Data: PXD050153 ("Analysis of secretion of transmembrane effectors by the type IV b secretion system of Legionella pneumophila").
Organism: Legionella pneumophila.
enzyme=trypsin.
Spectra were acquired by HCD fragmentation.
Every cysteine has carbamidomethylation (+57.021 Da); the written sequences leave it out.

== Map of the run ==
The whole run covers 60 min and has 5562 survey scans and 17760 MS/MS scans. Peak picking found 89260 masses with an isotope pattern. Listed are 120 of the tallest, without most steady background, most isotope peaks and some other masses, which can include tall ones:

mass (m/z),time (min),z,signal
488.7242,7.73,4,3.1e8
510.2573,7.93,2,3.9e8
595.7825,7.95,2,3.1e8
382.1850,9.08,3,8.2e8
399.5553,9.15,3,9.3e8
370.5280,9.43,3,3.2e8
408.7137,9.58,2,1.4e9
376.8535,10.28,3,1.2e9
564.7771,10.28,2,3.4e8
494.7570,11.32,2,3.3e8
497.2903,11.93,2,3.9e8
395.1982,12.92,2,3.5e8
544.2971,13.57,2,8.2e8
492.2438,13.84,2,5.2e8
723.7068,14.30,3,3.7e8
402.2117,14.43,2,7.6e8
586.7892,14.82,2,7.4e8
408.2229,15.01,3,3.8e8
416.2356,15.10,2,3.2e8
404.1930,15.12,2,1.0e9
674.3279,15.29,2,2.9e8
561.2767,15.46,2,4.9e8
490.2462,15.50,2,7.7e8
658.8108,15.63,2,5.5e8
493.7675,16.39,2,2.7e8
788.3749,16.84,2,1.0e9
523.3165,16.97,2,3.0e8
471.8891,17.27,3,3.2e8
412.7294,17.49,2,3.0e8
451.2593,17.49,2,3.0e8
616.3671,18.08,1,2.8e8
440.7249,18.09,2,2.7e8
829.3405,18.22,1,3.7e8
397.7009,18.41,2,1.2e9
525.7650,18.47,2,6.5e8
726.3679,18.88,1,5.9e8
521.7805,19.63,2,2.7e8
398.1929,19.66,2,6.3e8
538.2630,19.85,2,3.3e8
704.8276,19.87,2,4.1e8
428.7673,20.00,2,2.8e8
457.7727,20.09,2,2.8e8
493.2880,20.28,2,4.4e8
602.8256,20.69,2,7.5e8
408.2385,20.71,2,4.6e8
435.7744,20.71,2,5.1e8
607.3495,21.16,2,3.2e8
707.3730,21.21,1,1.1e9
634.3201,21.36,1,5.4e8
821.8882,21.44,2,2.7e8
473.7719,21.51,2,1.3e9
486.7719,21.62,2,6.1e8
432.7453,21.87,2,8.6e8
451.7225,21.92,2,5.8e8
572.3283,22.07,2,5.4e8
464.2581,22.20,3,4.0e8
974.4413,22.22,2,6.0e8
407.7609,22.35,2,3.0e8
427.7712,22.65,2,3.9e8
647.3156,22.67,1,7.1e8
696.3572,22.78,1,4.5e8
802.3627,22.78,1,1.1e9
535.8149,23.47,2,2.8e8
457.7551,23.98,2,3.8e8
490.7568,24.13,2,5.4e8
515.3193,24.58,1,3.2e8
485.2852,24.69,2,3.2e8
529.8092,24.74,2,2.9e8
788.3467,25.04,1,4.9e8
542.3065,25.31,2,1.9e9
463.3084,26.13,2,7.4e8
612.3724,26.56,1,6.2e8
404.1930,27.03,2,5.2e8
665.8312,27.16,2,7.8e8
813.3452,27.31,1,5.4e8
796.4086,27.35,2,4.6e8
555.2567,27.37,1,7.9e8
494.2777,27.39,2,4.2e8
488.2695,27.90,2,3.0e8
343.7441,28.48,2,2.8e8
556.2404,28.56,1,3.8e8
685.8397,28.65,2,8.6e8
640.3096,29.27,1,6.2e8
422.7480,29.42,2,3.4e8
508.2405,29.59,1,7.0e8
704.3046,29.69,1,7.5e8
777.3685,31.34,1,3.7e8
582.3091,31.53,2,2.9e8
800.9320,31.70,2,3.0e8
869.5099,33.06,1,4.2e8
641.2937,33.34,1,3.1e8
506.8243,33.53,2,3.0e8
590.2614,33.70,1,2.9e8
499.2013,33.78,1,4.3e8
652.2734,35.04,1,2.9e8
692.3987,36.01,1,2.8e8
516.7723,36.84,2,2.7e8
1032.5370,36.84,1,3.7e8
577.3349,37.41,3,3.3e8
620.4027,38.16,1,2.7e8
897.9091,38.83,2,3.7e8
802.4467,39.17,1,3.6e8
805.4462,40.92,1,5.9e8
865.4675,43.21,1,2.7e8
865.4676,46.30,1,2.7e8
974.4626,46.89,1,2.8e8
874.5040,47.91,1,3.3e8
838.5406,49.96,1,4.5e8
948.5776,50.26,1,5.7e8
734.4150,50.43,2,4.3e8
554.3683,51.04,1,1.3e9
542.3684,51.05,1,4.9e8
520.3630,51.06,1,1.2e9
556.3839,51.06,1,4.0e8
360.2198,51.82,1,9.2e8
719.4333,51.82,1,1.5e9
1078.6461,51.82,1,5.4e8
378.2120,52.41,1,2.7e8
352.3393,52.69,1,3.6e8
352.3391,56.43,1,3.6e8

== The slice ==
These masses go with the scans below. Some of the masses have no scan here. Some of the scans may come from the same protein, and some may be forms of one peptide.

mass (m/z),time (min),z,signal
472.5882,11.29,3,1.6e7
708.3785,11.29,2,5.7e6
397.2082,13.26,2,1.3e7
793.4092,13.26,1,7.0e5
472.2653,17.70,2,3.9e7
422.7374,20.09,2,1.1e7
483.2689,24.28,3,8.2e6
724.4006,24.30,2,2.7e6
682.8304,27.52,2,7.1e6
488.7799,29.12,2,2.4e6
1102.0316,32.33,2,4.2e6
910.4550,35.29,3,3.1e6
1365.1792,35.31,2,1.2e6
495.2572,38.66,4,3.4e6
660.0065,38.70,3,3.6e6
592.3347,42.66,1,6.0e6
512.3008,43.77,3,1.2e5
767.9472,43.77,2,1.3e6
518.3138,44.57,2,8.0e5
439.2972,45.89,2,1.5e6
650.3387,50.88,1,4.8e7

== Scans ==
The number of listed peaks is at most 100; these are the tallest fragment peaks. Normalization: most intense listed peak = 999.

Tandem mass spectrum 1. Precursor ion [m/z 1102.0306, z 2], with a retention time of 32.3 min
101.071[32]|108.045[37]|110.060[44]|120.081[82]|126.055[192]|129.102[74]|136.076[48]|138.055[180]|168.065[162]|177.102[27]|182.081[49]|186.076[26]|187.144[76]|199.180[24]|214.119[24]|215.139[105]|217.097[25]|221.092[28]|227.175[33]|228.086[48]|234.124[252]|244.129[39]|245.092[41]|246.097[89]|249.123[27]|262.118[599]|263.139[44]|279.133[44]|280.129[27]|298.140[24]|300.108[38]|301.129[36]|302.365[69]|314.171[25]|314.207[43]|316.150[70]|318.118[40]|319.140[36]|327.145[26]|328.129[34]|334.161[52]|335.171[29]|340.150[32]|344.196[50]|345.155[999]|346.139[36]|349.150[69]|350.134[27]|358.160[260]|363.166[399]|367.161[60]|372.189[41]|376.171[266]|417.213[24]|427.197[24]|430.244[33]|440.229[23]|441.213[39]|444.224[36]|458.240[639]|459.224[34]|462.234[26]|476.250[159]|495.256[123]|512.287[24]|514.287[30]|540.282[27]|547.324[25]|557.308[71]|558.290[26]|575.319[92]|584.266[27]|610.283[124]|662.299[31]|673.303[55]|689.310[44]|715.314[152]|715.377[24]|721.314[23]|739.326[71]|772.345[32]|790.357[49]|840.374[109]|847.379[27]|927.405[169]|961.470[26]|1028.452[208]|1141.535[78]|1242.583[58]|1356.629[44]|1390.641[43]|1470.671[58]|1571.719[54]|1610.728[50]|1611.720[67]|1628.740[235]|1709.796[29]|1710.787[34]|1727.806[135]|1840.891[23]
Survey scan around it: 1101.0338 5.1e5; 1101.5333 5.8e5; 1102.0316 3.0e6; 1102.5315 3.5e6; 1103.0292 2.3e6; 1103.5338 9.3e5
Call: unassigned

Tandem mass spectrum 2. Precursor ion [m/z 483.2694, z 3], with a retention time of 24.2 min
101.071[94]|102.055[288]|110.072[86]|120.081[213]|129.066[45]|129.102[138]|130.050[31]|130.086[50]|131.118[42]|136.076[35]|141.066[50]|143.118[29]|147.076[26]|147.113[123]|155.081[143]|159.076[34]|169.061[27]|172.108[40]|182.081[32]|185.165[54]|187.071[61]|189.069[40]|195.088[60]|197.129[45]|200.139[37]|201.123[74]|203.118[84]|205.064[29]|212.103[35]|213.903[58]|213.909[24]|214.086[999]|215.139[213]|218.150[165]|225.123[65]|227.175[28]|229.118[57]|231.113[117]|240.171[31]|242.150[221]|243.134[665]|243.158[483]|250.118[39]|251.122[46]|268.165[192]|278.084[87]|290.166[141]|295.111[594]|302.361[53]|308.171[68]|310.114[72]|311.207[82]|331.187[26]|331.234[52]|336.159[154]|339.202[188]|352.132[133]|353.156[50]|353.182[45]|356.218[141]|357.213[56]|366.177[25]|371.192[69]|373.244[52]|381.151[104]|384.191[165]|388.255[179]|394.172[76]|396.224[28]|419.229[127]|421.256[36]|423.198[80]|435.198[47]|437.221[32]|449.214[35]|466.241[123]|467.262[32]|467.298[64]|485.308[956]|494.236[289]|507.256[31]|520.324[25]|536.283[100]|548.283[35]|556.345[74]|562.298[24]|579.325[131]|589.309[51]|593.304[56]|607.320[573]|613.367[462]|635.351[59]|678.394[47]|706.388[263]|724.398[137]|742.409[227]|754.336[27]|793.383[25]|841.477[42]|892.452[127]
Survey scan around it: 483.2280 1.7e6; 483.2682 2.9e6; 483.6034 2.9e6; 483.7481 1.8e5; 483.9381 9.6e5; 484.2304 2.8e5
Call: ADGHLLVEGAPGLAK (very high, 99%)
Protein: MoxR family ATPase (NCTC12000_03057, A0A129LE40)
Ions assigned: 485.308 y5, 607.320 b6, 243.158 y5(2+), 613.367 y7, 494.236 b5, 102.055 immonium E, 706.388 b7, 742.409 y8, 242.150 GLA internal, 268.165 PGL internal, 339.202 APGL internal, 388.255 y4, 218.150 y2, 129.102 y1-H2O, 724.398 y8-H2O, 579.325 a6, 892.452 b9, 147.113 y1, 466.241 a5, 381.151 b4, 110.072 immonium H, 423.198 DGHL internal, 556.345 y6, 201.123 y2-NH3, 310.114 DGH internal, 308.171 GHL internal, 187.071 b2, 331.234 y3, 589.309 b6-H2O, 353.156 a4, 130.086 y1-NH3, 678.394 a7, 841.477 y9, 200.139 y2-H2O, 421.256 GHLL internal, 159.076 a2, 169.061 b2-H2O

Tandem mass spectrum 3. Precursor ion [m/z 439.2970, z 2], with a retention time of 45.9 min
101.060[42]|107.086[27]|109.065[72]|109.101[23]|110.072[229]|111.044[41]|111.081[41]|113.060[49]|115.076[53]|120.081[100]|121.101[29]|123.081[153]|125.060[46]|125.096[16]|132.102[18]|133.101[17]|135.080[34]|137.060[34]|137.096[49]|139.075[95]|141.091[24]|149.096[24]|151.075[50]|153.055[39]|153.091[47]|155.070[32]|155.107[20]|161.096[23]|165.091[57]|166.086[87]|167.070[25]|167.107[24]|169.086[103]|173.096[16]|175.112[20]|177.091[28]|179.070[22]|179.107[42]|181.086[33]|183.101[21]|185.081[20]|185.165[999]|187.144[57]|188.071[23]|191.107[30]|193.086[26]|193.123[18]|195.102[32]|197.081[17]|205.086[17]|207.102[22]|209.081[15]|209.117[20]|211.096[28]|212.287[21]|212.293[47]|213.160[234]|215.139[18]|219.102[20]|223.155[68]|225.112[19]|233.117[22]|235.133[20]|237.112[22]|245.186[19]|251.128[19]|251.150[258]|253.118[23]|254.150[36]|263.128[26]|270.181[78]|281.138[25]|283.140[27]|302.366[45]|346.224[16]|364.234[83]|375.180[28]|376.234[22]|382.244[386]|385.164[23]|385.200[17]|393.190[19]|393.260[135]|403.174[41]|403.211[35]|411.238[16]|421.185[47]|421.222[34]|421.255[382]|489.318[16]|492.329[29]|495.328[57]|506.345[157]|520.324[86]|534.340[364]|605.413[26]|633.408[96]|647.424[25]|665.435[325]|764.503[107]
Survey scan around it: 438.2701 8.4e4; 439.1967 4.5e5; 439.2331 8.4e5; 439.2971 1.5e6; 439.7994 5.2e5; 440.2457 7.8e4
Call: IVGLIHLL (very high, 99%)
Protein: 2,3,4,5-tetrahydropyridine-2,6-carboxylate N-succinyltransferase (NCTC12000_02366, A0A378KF00)
Ions assigned: 185.165 a2, 382.244 y3, 421.255 GLIH internal, 665.435 y6, 213.160 b2, 110.072 immonium H, 764.503 y7, 633.408 b6, 364.234 y3-H2O, 270.181 b3, 495.328 y4, 605.413 a6, 245.186 y2, 132.102 y1

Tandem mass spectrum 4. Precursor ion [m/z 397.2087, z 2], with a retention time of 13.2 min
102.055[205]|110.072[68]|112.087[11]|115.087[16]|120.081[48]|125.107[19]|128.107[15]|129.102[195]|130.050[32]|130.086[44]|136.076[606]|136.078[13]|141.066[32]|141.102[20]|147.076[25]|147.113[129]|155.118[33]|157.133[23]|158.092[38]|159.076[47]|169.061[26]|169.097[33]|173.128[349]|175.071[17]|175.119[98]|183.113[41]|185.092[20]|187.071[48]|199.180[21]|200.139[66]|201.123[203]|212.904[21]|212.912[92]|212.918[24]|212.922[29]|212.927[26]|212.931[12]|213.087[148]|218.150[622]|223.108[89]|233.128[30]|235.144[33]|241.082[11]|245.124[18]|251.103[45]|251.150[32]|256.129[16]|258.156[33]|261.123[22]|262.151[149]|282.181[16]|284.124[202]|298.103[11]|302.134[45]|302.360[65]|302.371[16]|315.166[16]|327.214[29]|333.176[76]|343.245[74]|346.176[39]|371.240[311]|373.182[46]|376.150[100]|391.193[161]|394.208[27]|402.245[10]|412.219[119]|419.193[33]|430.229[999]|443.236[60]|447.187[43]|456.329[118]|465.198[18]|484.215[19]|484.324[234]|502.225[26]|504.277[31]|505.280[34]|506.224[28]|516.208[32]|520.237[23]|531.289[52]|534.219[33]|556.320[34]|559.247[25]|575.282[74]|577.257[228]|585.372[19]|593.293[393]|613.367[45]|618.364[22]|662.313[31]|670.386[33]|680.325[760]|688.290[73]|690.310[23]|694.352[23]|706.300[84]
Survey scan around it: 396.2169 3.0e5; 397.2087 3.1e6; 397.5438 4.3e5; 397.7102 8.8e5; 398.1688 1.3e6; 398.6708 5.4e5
Call: ISYPDAK (very high, 98%)
Protein: MoxR family ATPase (NCTC12000_03057, A0A129LE40)
Ions assigned: 430.229 y4, 680.325 y6, 218.150 y2, 136.076 immonium Y, 593.293 y5, 173.128 a2, 201.123 b2, 284.124 PDA internal, 129.102 y1-H2O, 213.087 PD internal, 147.113 y1, 412.219 y4-H2O, 376.150 YPD internal, 223.108 SY-CO internal, 333.176 y3, 575.282 y5-H2O, 200.139 y2-H2O, 187.071 DA internal, 159.076 DA-CO internal, 251.103 SY internal, 130.086 y1-NH3, 447.187 YPDA internal, 183.113 b2-H2O, 346.176 b3-H2O, 662.313 y6-H2O, 233.128 YP-CO internal, 261.123 YP internal, 185.092 PD-CO internal, 315.166 y3-H2O

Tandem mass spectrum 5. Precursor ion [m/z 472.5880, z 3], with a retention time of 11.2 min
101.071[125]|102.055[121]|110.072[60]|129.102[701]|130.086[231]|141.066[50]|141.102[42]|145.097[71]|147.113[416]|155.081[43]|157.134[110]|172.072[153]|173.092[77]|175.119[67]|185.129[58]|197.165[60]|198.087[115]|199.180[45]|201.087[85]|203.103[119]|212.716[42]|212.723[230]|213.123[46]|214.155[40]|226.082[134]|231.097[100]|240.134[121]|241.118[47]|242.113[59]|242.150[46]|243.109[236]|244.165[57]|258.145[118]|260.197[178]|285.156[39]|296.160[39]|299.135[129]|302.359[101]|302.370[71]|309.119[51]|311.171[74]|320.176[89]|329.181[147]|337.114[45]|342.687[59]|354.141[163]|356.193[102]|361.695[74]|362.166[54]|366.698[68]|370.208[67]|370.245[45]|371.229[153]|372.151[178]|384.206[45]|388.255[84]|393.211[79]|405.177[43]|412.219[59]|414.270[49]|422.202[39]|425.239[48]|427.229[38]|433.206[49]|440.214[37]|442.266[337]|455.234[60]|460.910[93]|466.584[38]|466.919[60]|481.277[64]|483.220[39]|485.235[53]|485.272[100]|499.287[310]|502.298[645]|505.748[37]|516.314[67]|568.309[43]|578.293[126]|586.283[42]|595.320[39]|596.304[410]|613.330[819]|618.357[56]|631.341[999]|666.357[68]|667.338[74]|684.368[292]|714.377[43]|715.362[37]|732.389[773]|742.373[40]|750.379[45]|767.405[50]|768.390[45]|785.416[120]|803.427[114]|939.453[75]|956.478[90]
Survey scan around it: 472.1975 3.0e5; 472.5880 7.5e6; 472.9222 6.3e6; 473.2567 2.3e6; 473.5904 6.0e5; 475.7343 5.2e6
Call: KEALGNATENQIK (very high, 99%)
Protein: MoxR family ATPase (NCTC12000_03057, A0A129LE40)
Ions assigned: 631.341 y5, 613.330 b6, 732.389 y6, 129.102 y1-H2O, 502.298 y4, 147.113 y1, 596.304 b6-NH3, 442.266 b4, 499.287 b5, 684.368 b7, 243.109 NQ internal, 130.086 y1-NH3, 372.151 ENQ internal, 260.197 y2, 354.141 ENQ-H2O internal, 172.072 GN internal, 371.229 y3-NH3, 329.181 b3, 101.071 immonium Q, 240.134 b2-H2O, 102.055 immonium E, 785.416 b8, 203.103 TE-CO internal, 258.145 b2, 803.427 y7, 157.134 AL-CO internal, 356.193 NQI internal, 485.272 y4-NH3, 231.097 TE internal, 956.478 y9-H2O, 201.087 EA internal, 388.255 y3, 393.211 b8(2+), 173.092 AT internal, 667.338 b7-NH3, 311.171 b3-H2O, 145.097 AT-CO internal, 366.698 y6(2+), 666.357 b7-H2O, 481.277 b5-H2O, 466.919 p-H2O(3+) 13C, 342.687 b7(2+), 185.129 AL internal, 485.235 ENQI internal, 767.405 b8-H2O, 414.270 a4, 425.239 b4-NH3, 241.118 b2-NH3, 213.123 b4-NH3(2+), 242.150 QI internal, 370.245 y3-H2O, 384.206 b8-H2O(2+), 768.390 b8-NH3, 714.377 y6-H2O, 155.081 AT-H2O internal, 214.155 QI-CO internal, 285.156 LGN internal, 595.320 b6-H2O, 466.584 p-H2O(3+), 505.748 b10-H2O(2+), 715.362 y6-NH3

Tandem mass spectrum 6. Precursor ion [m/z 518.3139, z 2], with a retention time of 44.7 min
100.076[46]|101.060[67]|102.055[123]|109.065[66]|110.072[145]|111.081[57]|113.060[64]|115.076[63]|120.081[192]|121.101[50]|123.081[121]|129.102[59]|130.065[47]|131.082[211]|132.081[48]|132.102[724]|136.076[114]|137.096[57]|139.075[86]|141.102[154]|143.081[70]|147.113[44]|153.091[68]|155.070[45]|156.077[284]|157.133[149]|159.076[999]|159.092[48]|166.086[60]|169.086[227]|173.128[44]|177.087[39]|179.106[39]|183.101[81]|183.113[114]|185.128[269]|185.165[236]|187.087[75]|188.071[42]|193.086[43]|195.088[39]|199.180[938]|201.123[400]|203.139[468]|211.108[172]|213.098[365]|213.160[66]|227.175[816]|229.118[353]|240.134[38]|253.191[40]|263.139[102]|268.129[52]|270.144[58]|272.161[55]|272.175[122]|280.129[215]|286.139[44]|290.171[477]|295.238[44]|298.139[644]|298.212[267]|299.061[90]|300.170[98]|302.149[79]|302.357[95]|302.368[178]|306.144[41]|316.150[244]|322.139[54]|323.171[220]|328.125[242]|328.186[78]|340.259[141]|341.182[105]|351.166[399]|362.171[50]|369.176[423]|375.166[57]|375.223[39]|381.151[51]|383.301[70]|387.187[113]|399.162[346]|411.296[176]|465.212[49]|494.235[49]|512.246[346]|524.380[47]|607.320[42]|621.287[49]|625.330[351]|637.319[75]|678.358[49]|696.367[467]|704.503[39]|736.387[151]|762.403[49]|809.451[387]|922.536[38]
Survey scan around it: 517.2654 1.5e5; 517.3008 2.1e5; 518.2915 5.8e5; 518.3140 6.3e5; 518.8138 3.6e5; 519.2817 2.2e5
Call: LLIALLADGH (very high, 99%)
Protein: MoxR family ATPase (NCTC12000_03057, A0A129LE40)
Ions assigned: 199.180 a2, 227.175 b2, 696.367 y7, 809.451 y8, 213.098 y2, 625.330 y6, 399.162 y4, 512.246 y5, 156.077 y1, 298.212 LIA internal, 328.125 y3, 411.296 b4, 110.072 immonium H, 340.259 b3, 383.301 a4, 381.151 y4-H2O, 678.358 y7-H2O, 494.235 y5-H2O, 524.380 b5, 607.320 y6-H2O, 195.088 y2-H2O, 922.536 y9

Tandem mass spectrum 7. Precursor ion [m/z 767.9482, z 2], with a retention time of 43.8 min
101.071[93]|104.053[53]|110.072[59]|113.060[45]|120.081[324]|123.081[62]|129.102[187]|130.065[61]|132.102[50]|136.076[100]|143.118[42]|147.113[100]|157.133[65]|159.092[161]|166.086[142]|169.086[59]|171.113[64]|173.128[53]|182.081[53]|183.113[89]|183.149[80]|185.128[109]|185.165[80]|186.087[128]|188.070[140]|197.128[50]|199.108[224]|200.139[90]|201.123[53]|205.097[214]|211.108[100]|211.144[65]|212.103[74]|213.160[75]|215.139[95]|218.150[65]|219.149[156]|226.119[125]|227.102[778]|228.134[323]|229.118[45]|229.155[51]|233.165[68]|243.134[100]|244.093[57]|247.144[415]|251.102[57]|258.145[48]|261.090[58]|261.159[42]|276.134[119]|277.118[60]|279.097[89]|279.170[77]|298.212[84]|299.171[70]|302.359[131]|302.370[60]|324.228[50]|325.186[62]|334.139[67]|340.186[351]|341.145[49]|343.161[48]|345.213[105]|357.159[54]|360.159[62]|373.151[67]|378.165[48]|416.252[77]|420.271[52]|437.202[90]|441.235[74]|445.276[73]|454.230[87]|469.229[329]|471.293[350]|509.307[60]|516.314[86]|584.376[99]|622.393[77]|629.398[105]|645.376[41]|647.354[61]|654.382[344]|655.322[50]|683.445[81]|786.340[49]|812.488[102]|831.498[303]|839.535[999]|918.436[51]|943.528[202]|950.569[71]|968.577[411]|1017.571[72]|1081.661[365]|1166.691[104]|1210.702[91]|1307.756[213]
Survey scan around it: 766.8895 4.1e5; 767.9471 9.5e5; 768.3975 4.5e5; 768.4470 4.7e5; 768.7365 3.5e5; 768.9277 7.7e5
Call: INPEIEPILANIAK (very high, 99%)
Protein: Flagellar motor protein MotB (motB, A0AAN5KRU7)
Ions assigned: 839.535 y8, 968.577 y9, 1081.661 y10, 340.186 PEI internal, 654.382 y12(2+), 469.229 PEIE internal, 228.134 b2, 1307.756 y12, 129.102 y1-H2O, 629.398 y6, 147.113 y1, 211.108 b2-NH3, 1210.702 y11, 200.139 a2, 437.202 b4-NH3, 454.230 b4, 516.314 y5, 298.212 ILA internal, 622.393 PILANI internal, 445.276 y4, 950.569 y9-H2O, 299.171 LAN internal, 218.150 y2, 325.186 b3, 509.307 PILAN internal, 201.123 y2-NH3, 420.271 y8(2+), 324.228 PIL internal, 341.145 NPE internal, 645.376 y12-H2O(2+)

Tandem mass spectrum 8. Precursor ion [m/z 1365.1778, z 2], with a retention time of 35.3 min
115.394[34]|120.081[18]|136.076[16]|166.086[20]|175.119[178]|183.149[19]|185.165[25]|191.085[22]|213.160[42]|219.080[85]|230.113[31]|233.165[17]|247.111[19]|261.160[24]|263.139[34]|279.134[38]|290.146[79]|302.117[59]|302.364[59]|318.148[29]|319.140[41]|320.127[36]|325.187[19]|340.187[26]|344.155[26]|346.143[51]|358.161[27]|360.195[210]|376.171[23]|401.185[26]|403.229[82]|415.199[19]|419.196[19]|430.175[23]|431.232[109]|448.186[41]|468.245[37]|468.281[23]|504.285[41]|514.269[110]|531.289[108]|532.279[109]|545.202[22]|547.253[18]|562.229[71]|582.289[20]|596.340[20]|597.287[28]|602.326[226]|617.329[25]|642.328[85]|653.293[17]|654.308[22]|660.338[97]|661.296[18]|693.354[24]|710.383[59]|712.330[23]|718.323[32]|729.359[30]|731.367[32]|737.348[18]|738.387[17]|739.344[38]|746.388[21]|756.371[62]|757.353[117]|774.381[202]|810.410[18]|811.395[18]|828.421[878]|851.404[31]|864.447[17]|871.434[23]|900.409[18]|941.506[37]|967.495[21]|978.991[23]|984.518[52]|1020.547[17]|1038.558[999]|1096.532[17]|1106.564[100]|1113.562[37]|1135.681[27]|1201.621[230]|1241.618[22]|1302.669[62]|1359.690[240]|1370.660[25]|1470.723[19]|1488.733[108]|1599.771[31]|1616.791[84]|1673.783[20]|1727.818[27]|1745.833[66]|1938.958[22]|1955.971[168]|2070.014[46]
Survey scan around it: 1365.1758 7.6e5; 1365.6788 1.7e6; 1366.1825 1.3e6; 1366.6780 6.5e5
Call: LVM[Oxidation]ATQNPIEQEGTYPLPEAQLDR (very high, 99%)
Protein: MoxR family ATPase (NCTC12000_03057, A0A129LE40)
Ions assigned: 1038.558 y9, 828.421 y7, 1359.690 y12, 1201.621 y10, 602.326 y5, 360.195 b3, 774.381 b7, 175.119 y1, 1955.971 y17, 757.353 b7-NH3, 514.269 b5-H2O, 431.232 b4, 532.279 b5, 1488.733 y13, 531.289 y4, 660.338 b6, 219.080 M[Oxidation]A internal, 642.328 b6-H2O, 1616.791 y14, 403.229 y3, 290.146 y2, 1745.833 y15, 1302.669 y11, 756.371 b7-H2O, 302.117 M[Oxidation]AT-H2O internal, 710.383 b7-CH4SO, 984.518 b9, 2070.014 y18, 213.160 b2, 448.186 M[Oxidation]ATQ internal, 504.285 a5, 468.245 PIEQ internal, 941.506 y8, 1113.562 b10, 320.127 M[Oxidation]AT internal, 731.367 y6, 1599.771 y14-NH3, 230.113 TQ internal, 318.148 VM[Oxidation]A internal, 597.287 PIEQE internal, 1727.818 y15-H2O, 340.187 PIE internal, 344.155 TQN internal, 185.165 a2, 1370.660 b12, 468.281 b5-CH4SO, 871.434 b8, 1241.618 b11, 654.308 PIEQEG internal, 1938.958 y17-NH3, 191.085 M[Oxidation]A-CO internal, 967.495 b9-NH3, 746.388 a7, 596.340 b6-CH4SO, 1673.783 b15-H2O, 1470.723 y13-H2O, 325.187 NPI internal, 419.196 VM[Oxidation]AT internal, 247.111 VM[Oxidation] internal, 811.395 y7-NH3, 810.410 y7-H2O, 1020.547 y9-H2O, 1096.532 b10-NH3, 136.076 immonium Y

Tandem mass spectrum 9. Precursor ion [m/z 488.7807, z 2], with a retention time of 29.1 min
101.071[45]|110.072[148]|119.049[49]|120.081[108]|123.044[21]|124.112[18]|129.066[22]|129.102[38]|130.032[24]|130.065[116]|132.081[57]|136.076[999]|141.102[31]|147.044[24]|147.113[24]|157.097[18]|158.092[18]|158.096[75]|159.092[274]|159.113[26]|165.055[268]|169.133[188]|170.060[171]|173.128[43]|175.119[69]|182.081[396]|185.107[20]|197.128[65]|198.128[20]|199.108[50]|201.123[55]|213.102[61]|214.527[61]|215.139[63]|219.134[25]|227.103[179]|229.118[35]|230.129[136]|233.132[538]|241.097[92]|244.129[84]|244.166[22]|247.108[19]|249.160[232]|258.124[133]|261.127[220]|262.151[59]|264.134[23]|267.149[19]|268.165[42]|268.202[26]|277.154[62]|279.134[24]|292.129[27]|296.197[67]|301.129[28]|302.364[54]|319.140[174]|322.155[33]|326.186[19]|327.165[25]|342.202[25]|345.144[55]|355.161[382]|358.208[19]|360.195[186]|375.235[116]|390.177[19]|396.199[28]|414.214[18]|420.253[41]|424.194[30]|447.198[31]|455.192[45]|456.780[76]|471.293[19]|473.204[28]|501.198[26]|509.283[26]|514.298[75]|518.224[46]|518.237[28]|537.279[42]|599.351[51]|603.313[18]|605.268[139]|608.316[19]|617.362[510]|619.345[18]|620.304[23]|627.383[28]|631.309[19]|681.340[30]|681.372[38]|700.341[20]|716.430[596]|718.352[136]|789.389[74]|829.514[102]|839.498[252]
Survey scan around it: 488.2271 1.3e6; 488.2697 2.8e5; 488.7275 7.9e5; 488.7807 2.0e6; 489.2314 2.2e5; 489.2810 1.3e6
Call: M[Oxidation]LVELLSR (high, 85%); else other (very low, 15%)
Protein: Cytochrome ubiquinol oxidase subunit I (JBJ86_06975, A0AAN5PFJ1)
Ions assigned: 716.430 y6, 233.132 a2, 617.362 y5, 261.127 b2, 360.195 b3, 375.235 y3, 829.514 y7, 456.780 p-CH4SO(2+), 175.119 y1, 296.197 b3-CH4SO, 197.128 b2-CH4SO, 262.151 y2, 599.351 y5-H2O, 342.202 LVE internal, 358.208 y3-NH3, 471.293 y4-NH3, 158.092 y1-NH3

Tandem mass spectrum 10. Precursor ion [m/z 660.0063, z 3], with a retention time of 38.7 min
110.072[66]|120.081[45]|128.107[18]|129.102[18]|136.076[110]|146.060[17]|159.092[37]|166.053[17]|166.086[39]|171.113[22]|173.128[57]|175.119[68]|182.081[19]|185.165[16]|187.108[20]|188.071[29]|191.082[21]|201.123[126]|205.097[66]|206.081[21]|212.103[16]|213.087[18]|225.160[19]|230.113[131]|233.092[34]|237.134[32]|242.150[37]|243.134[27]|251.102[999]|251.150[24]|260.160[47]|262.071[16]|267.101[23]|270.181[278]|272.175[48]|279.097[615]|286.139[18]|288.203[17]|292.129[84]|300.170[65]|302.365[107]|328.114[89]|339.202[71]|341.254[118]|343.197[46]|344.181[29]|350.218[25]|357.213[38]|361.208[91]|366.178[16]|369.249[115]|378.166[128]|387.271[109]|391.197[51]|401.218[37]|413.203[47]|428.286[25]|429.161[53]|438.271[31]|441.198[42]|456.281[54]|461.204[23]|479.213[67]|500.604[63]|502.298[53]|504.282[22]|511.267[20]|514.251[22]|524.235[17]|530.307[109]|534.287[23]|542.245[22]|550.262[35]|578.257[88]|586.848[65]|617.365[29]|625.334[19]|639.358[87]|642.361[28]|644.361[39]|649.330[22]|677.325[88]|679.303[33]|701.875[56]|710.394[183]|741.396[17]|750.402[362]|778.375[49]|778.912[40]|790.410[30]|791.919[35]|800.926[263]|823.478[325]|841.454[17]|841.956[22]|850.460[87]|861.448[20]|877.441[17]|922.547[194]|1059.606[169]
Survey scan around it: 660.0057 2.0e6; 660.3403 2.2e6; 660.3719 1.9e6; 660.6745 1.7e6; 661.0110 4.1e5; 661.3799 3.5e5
Call: DYVTPDDIHVIAHDVLR (very high, 99%)
Protein: MoxR family ATPase (NCTC12000_03057, A0A129LE40)
Ions assigned: 251.102 a2, 279.097 b2, 750.402 y13(2+), 823.478 y7, 800.926 y14(2+), 922.547 y8, 710.394 y6, 1059.606 y9, 378.166 b3, 201.123 VT internal, 136.076 immonium Y, 530.307 y9(2+), 387.271 y3, 328.114 PDD internal, 677.325 PDDIHV internal, 578.257 PDDIH internal, 850.460 y15(2+), 639.358 y5, 175.119 y1, 479.213 b4, 110.072 immonium H, 586.848 y10(2+), 173.128 VT-CO internal, 701.875 y12(2+), 429.161 TPDD internal, 502.298 y4, 413.203 VTPD internal, 441.198 PDDI internal, 644.361 y11(2+), 791.919 y14-H2O(2+), 237.134 HV internal, 350.218 IHV internal, 251.150 IH internal, 534.287 y14(3+), 461.204 b4-H2O, 841.956 y15-H2O(2+) 13C, 213.087 PD internal, 288.203 y2, 741.396 y13-H2O(2+), 841.454 y15-H2O(2+), 366.178 DIH internal

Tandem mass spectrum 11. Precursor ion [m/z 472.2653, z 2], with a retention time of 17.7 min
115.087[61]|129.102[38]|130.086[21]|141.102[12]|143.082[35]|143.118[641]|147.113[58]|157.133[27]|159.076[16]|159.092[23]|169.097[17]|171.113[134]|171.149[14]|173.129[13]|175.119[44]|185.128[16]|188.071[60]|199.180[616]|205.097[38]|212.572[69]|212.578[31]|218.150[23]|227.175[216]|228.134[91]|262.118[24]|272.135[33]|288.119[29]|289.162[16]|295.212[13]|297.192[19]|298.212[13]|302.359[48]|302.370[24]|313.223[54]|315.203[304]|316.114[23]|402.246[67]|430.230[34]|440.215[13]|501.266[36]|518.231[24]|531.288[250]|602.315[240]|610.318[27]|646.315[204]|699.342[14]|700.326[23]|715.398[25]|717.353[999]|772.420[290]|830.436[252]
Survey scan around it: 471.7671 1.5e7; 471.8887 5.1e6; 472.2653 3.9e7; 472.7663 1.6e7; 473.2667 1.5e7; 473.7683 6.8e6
Call: ILADEINR (very high, 99%)
Protein: MoxR family ATPase (NCTC12000_03057, A0A129LE40)
Ions assigned: 717.353 y6, 199.180 a2, 830.436 y7, 531.288 y4, 227.175 b2, 646.315 y5, 228.134 IN internal, 402.246 y3, 175.119 y1, 272.135 y2-NH3, 157.133 LA-CO internal, 700.326 y6-NH3, 316.114 ADE internal, 185.128 LA internal, 289.162 y2, 699.342 y6-H2O, 298.212 b3

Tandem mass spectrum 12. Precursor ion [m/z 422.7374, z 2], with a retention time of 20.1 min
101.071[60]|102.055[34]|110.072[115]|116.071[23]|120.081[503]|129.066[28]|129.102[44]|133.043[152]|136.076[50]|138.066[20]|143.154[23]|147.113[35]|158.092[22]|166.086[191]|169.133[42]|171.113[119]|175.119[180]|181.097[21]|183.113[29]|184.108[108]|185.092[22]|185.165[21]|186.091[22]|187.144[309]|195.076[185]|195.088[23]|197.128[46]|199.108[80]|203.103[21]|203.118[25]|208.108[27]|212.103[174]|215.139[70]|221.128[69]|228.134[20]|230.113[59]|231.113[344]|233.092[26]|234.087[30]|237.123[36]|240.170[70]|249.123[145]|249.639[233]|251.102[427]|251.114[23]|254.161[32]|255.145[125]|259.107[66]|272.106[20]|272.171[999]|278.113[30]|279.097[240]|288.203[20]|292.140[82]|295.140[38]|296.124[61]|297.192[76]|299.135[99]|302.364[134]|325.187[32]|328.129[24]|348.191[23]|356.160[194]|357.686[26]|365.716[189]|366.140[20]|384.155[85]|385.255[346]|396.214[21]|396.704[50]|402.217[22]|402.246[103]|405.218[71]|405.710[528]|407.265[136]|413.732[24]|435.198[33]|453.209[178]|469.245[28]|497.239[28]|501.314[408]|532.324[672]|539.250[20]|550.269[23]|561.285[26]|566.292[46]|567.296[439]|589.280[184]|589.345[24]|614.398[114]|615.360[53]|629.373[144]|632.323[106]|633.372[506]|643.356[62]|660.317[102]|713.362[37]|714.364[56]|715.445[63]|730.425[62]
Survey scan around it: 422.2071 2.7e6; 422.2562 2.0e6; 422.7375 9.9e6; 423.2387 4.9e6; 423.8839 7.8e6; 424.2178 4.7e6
Call: NPTFIPR (very high, 99%)
Protein: Cytochrome ubiquinol oxidase subunit I (JBJ86_06975, A0AAN5PFJ1)
Ions assigned: 272.171 y2, 532.324 y4, 633.372 y5, 120.081 immonium F, 385.255 y3, 365.716 y6(2+), 195.076 b2-NH3, 175.119 y1, 212.103 b2, 255.145 y2-NH3, 184.108 a2, 730.425 y6, 296.124 b3-NH3, 615.360 y5-H2O, 295.140 b3-H2O, 254.161 y2-H2O, 413.732 p-H2O(2+), 158.092 y1-NH3

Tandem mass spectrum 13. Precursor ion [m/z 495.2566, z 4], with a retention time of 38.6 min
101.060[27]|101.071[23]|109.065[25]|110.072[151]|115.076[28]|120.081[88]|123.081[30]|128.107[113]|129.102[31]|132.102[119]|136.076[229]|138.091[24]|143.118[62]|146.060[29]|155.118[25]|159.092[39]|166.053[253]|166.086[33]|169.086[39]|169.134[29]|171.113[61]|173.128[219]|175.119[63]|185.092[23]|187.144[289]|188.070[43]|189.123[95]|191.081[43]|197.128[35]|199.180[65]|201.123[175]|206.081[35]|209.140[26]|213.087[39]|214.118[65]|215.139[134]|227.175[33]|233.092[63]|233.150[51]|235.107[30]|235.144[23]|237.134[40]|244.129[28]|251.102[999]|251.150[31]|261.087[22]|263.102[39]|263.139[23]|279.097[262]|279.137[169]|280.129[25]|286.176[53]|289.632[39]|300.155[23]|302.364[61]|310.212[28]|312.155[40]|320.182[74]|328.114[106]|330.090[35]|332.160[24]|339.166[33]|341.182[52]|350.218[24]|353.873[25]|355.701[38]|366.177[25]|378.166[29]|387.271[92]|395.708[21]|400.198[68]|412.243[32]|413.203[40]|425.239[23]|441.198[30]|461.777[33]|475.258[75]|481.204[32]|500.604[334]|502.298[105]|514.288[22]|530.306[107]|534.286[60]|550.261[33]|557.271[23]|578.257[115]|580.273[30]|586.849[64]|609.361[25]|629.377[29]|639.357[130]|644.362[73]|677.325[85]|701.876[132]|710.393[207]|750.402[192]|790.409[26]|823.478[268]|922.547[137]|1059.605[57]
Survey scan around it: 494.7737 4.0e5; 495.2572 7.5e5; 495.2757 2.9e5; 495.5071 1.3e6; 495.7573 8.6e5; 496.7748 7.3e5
Same neutral mass as scan 10, in a different charge state and at about the same time. Shared peaks include scan 10's y8, y9, y9(2+), y10(2+), y11(2+), y12(2+), y13(2+) and y14(3+).
Call: DYVTPDDIHVIAHDVLR (very high, 99%)
Protein: MoxR family ATPase (NCTC12000_03057, A0A129LE40)
Ions assigned: 251.102 a2, 500.604 y13(3+), 823.478 y7, 279.097 b2, 136.076 immonium Y, 173.128 VT-CO internal, 710.393 y6, 750.402 y13(2+), 201.123 VT internal, 110.072 immonium H, 922.547 y8, 701.876 y12(2+), 639.357 y5, 578.257 PDDIH internal, 530.306 y9(2+), 328.114 PDD internal, 502.298 y4, 387.271 y3, 677.325 PDDIHV internal, 320.182 y5(2+), 644.362 y11(2+), 586.849 y10(2+), 175.119 y1, 534.286 y14(3+), 1059.605 y9, 237.134 HV internal, 413.203 VTPD internal, 213.087 PD internal, 355.701 y6(2+), 461.777 y8(2+), 412.243 y7(2+), 481.204 DDIH internal, 251.150 IH internal, 441.198 PDDI internal, 378.166 b3, 209.140 HV-CO internal, 353.873 y9(3+), 366.177 DIH internal, 350.218 IHV internal, 235.144 YV-CO internal, 185.092 PD-CO internal, 263.139 YV internal, 261.087 b2-H2O

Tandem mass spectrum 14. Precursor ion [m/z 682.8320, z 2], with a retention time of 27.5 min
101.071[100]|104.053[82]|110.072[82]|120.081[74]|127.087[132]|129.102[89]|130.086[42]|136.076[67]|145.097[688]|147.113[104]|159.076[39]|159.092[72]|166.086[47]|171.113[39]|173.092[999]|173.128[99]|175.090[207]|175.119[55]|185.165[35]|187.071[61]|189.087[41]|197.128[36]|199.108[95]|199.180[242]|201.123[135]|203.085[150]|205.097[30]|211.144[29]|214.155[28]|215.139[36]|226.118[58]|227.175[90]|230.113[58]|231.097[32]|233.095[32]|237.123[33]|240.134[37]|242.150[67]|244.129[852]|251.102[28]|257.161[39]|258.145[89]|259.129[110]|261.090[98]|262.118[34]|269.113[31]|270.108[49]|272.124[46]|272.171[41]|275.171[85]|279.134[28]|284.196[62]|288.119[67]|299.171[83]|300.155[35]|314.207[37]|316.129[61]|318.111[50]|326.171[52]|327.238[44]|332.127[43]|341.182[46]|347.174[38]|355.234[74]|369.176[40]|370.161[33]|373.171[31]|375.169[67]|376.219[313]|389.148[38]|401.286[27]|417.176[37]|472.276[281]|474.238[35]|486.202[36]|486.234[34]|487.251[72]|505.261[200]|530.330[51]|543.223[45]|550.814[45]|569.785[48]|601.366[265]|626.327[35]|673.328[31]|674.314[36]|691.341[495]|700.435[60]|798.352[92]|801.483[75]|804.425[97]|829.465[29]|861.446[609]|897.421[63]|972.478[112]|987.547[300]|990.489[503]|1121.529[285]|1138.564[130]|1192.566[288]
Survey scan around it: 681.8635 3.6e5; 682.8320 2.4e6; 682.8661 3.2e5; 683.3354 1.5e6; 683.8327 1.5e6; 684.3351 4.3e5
Call: TAAMEGIWETQK (very high, 99%)
Protein: Cytochrome ubiquinol oxidase subunit I (JBJ86_06975, A0AAN5PFJ1)
Ions assigned: 173.092 b2, 244.129 b3, 145.097 a2, 861.446 y7, 990.489 y8, 691.341 y5, 376.219 y3, 1192.566 y10, 1121.529 y9, 175.090 AM-CO internal, 505.261 y4, 203.085 AM internal, 972.478 y8-H2O, 147.113 y1, 101.071 immonium Q, 261.090 ME internal, 804.425 y6, 258.145 y2-NH3, 129.102 y1-H2O, 275.171 y2, 104.053 immonium M, 487.251 y4-H2O, 159.092 immonium W, 375.169 b4, 316.129 WE internal, 187.071 EG internal, 226.118 b3-H2O, 230.113 TQ internal, 318.111 MEG internal, 543.223 b6-H2O, 332.127 AME internal, 130.086 y1-NH3, 171.113 GI internal, 257.161 y2-H2O, 159.076 EG-CO internal, 389.148 AMEG internal, 347.174 a4, 417.176 WET internal, 486.202 b5-H2O, 674.314 b7, 300.155 EGI internal, 486.234 EGIW internal, 231.097 ET internal, 233.095 ME-CO internal, 673.328 y5-H2O

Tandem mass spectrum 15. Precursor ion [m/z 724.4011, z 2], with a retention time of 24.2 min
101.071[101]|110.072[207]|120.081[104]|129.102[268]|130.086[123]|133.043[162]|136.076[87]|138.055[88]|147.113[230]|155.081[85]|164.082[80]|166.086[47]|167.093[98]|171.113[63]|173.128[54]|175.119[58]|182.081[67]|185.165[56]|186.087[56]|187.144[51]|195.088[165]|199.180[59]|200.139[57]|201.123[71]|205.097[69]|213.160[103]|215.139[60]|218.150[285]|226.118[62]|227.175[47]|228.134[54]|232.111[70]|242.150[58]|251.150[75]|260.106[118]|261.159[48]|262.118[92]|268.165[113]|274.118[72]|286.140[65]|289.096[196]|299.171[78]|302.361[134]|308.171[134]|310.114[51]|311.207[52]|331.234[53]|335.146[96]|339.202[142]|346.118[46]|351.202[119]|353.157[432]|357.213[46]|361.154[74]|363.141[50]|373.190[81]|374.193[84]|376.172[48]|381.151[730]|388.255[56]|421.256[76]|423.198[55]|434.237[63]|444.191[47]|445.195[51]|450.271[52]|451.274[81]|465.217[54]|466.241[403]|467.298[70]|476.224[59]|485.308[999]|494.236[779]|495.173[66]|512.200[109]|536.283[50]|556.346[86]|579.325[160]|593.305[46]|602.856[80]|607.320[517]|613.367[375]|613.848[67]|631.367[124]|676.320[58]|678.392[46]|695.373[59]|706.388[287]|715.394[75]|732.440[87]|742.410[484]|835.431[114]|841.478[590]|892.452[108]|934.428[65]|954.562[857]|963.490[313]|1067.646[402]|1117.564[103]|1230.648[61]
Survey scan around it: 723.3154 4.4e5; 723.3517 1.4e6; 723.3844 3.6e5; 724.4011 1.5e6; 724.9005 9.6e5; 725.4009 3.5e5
Same neutral mass as scan 2, in a different charge state and at about the same time. The peaks in common include scan 2's y2, y3, y4, y5, y6, y7, y8 and y9.
Call: ADGHLLVEGAPGLAK (very high, 99%)
Protein: MoxR family ATPase (NCTC12000_03057, A0A129LE40)
Ions assigned: 485.308 y5, 954.562 y10, 494.236 b5, 381.151 b4, 841.478 y9, 607.320 b6, 742.410 y8, 353.157 a4, 466.241 a5, 1067.646 y11, 613.367 y7, 963.490 b10, 706.388 b7, 218.150 y2, 129.102 y1-H2O, 147.113 y1, 110.072 immonium H, 195.088 GH internal, 579.325 a6, 339.202 APGL internal, 308.171 GHL internal, 631.367 y13(2+), 130.086 y1-NH3, 835.431 b8, 268.165 PGL internal, 892.452 b9, 213.160 LV internal, 1117.564 b12, 167.093 GH-CO internal, 556.346 y6, 155.081 PG internal, 602.856 y12(2+), 421.256 GHLL internal, 715.394 p-H2O(2+), 251.150 HL internal, 201.123 y2-NH3, 286.140 VEG internal, 171.113 GL internal, 226.118 GAP internal, 1230.648 b13, 199.180 LL-CO internal, 476.224 b5-H2O, 242.150 GLA internal, 200.139 y2-H2O, 388.255 y4, 185.165 LV-CO internal, 423.198 DGHL internal, 331.234 y3, 310.114 DGH internal, 363.141 b4-H2O, 227.175 LL internal, 678.392 a7

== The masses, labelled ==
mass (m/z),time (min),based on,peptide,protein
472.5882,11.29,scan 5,KEALGNATENQIK,MoxR family ATPase (A0A129LE40)
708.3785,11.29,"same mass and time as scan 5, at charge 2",KEALGNATENQIK,MoxR family ATPase (A0A129LE40)
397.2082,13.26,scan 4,ISYPDAK,MoxR family ATPase (A0A129LE40)
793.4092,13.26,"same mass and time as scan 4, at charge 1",ISYPDAK,MoxR family ATPase (A0A129LE40)
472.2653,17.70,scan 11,ILADEINR,MoxR family ATPase (A0A129LE40)
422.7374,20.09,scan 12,NPTFIPR,Cytochrome ubiquinol oxidase subunit I (A0AAN5PFJ1)
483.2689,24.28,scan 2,ADGHLLVEGAPGLAK,MoxR family ATPase (A0A129LE40)
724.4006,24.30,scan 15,ADGHLLVEGAPGLAK,MoxR family ATPase (A0A129LE40)
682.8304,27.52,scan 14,TAAMEGIWETQK,Cytochrome ubiquinol oxidase subunit I (A0AAN5PFJ1)
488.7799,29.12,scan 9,M[Oxidation]LVELLSR,Cytochrome ubiquinol oxidase subunit I (A0AAN5PFJ1)
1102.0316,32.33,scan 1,not assigned,-
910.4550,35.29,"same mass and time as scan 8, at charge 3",LVM[Oxidation]ATQNPIEQEGTYPLPEAQLDR,MoxR family ATPase (A0A129LE40)
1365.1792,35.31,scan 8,LVM[Oxidation]ATQNPIEQEGTYPLPEAQLDR,MoxR family ATPase (A0A129LE40)
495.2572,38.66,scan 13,DYVTPDDIHVIAHDVLR,MoxR family ATPase (A0A129LE40)
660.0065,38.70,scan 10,DYVTPDDIHVIAHDVLR,MoxR family ATPase (A0A129LE40)
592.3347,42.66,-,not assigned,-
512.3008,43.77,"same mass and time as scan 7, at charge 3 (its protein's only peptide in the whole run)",INPEIEPILANIAK,motB (rests on one peptide)
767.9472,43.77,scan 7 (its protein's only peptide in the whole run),INPEIEPILANIAK,motB (rests on one peptide)
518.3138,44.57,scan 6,LLIALLADGH,MoxR family ATPase (A0A129LE40)
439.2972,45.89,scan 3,IVGLIHLL,"2,3,4,5-tetrahydropyridine-2,6-carboxylate N-succinyltransferase (A0A378KF00)"
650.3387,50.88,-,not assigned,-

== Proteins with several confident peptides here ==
- Scans 2, 4, 5, 6, 8, 10, 11, 13 and 15: 7 peptides of MoxR family ATPase (NCTC12000_03057, A0A129LE40). These scans cover residues 37-57, 111-118, 150-173, 180-186, 197-209 and 285-301 of its 331 residues.
- Scans 9, 12 and 14: 3 peptides of Cytochrome ubiquinol oxidase subunit I (JBJ86_06975, A0AAN5PFJ1). These scans cover residues 1-8, 174-180 and 250-261 of its 456 residues.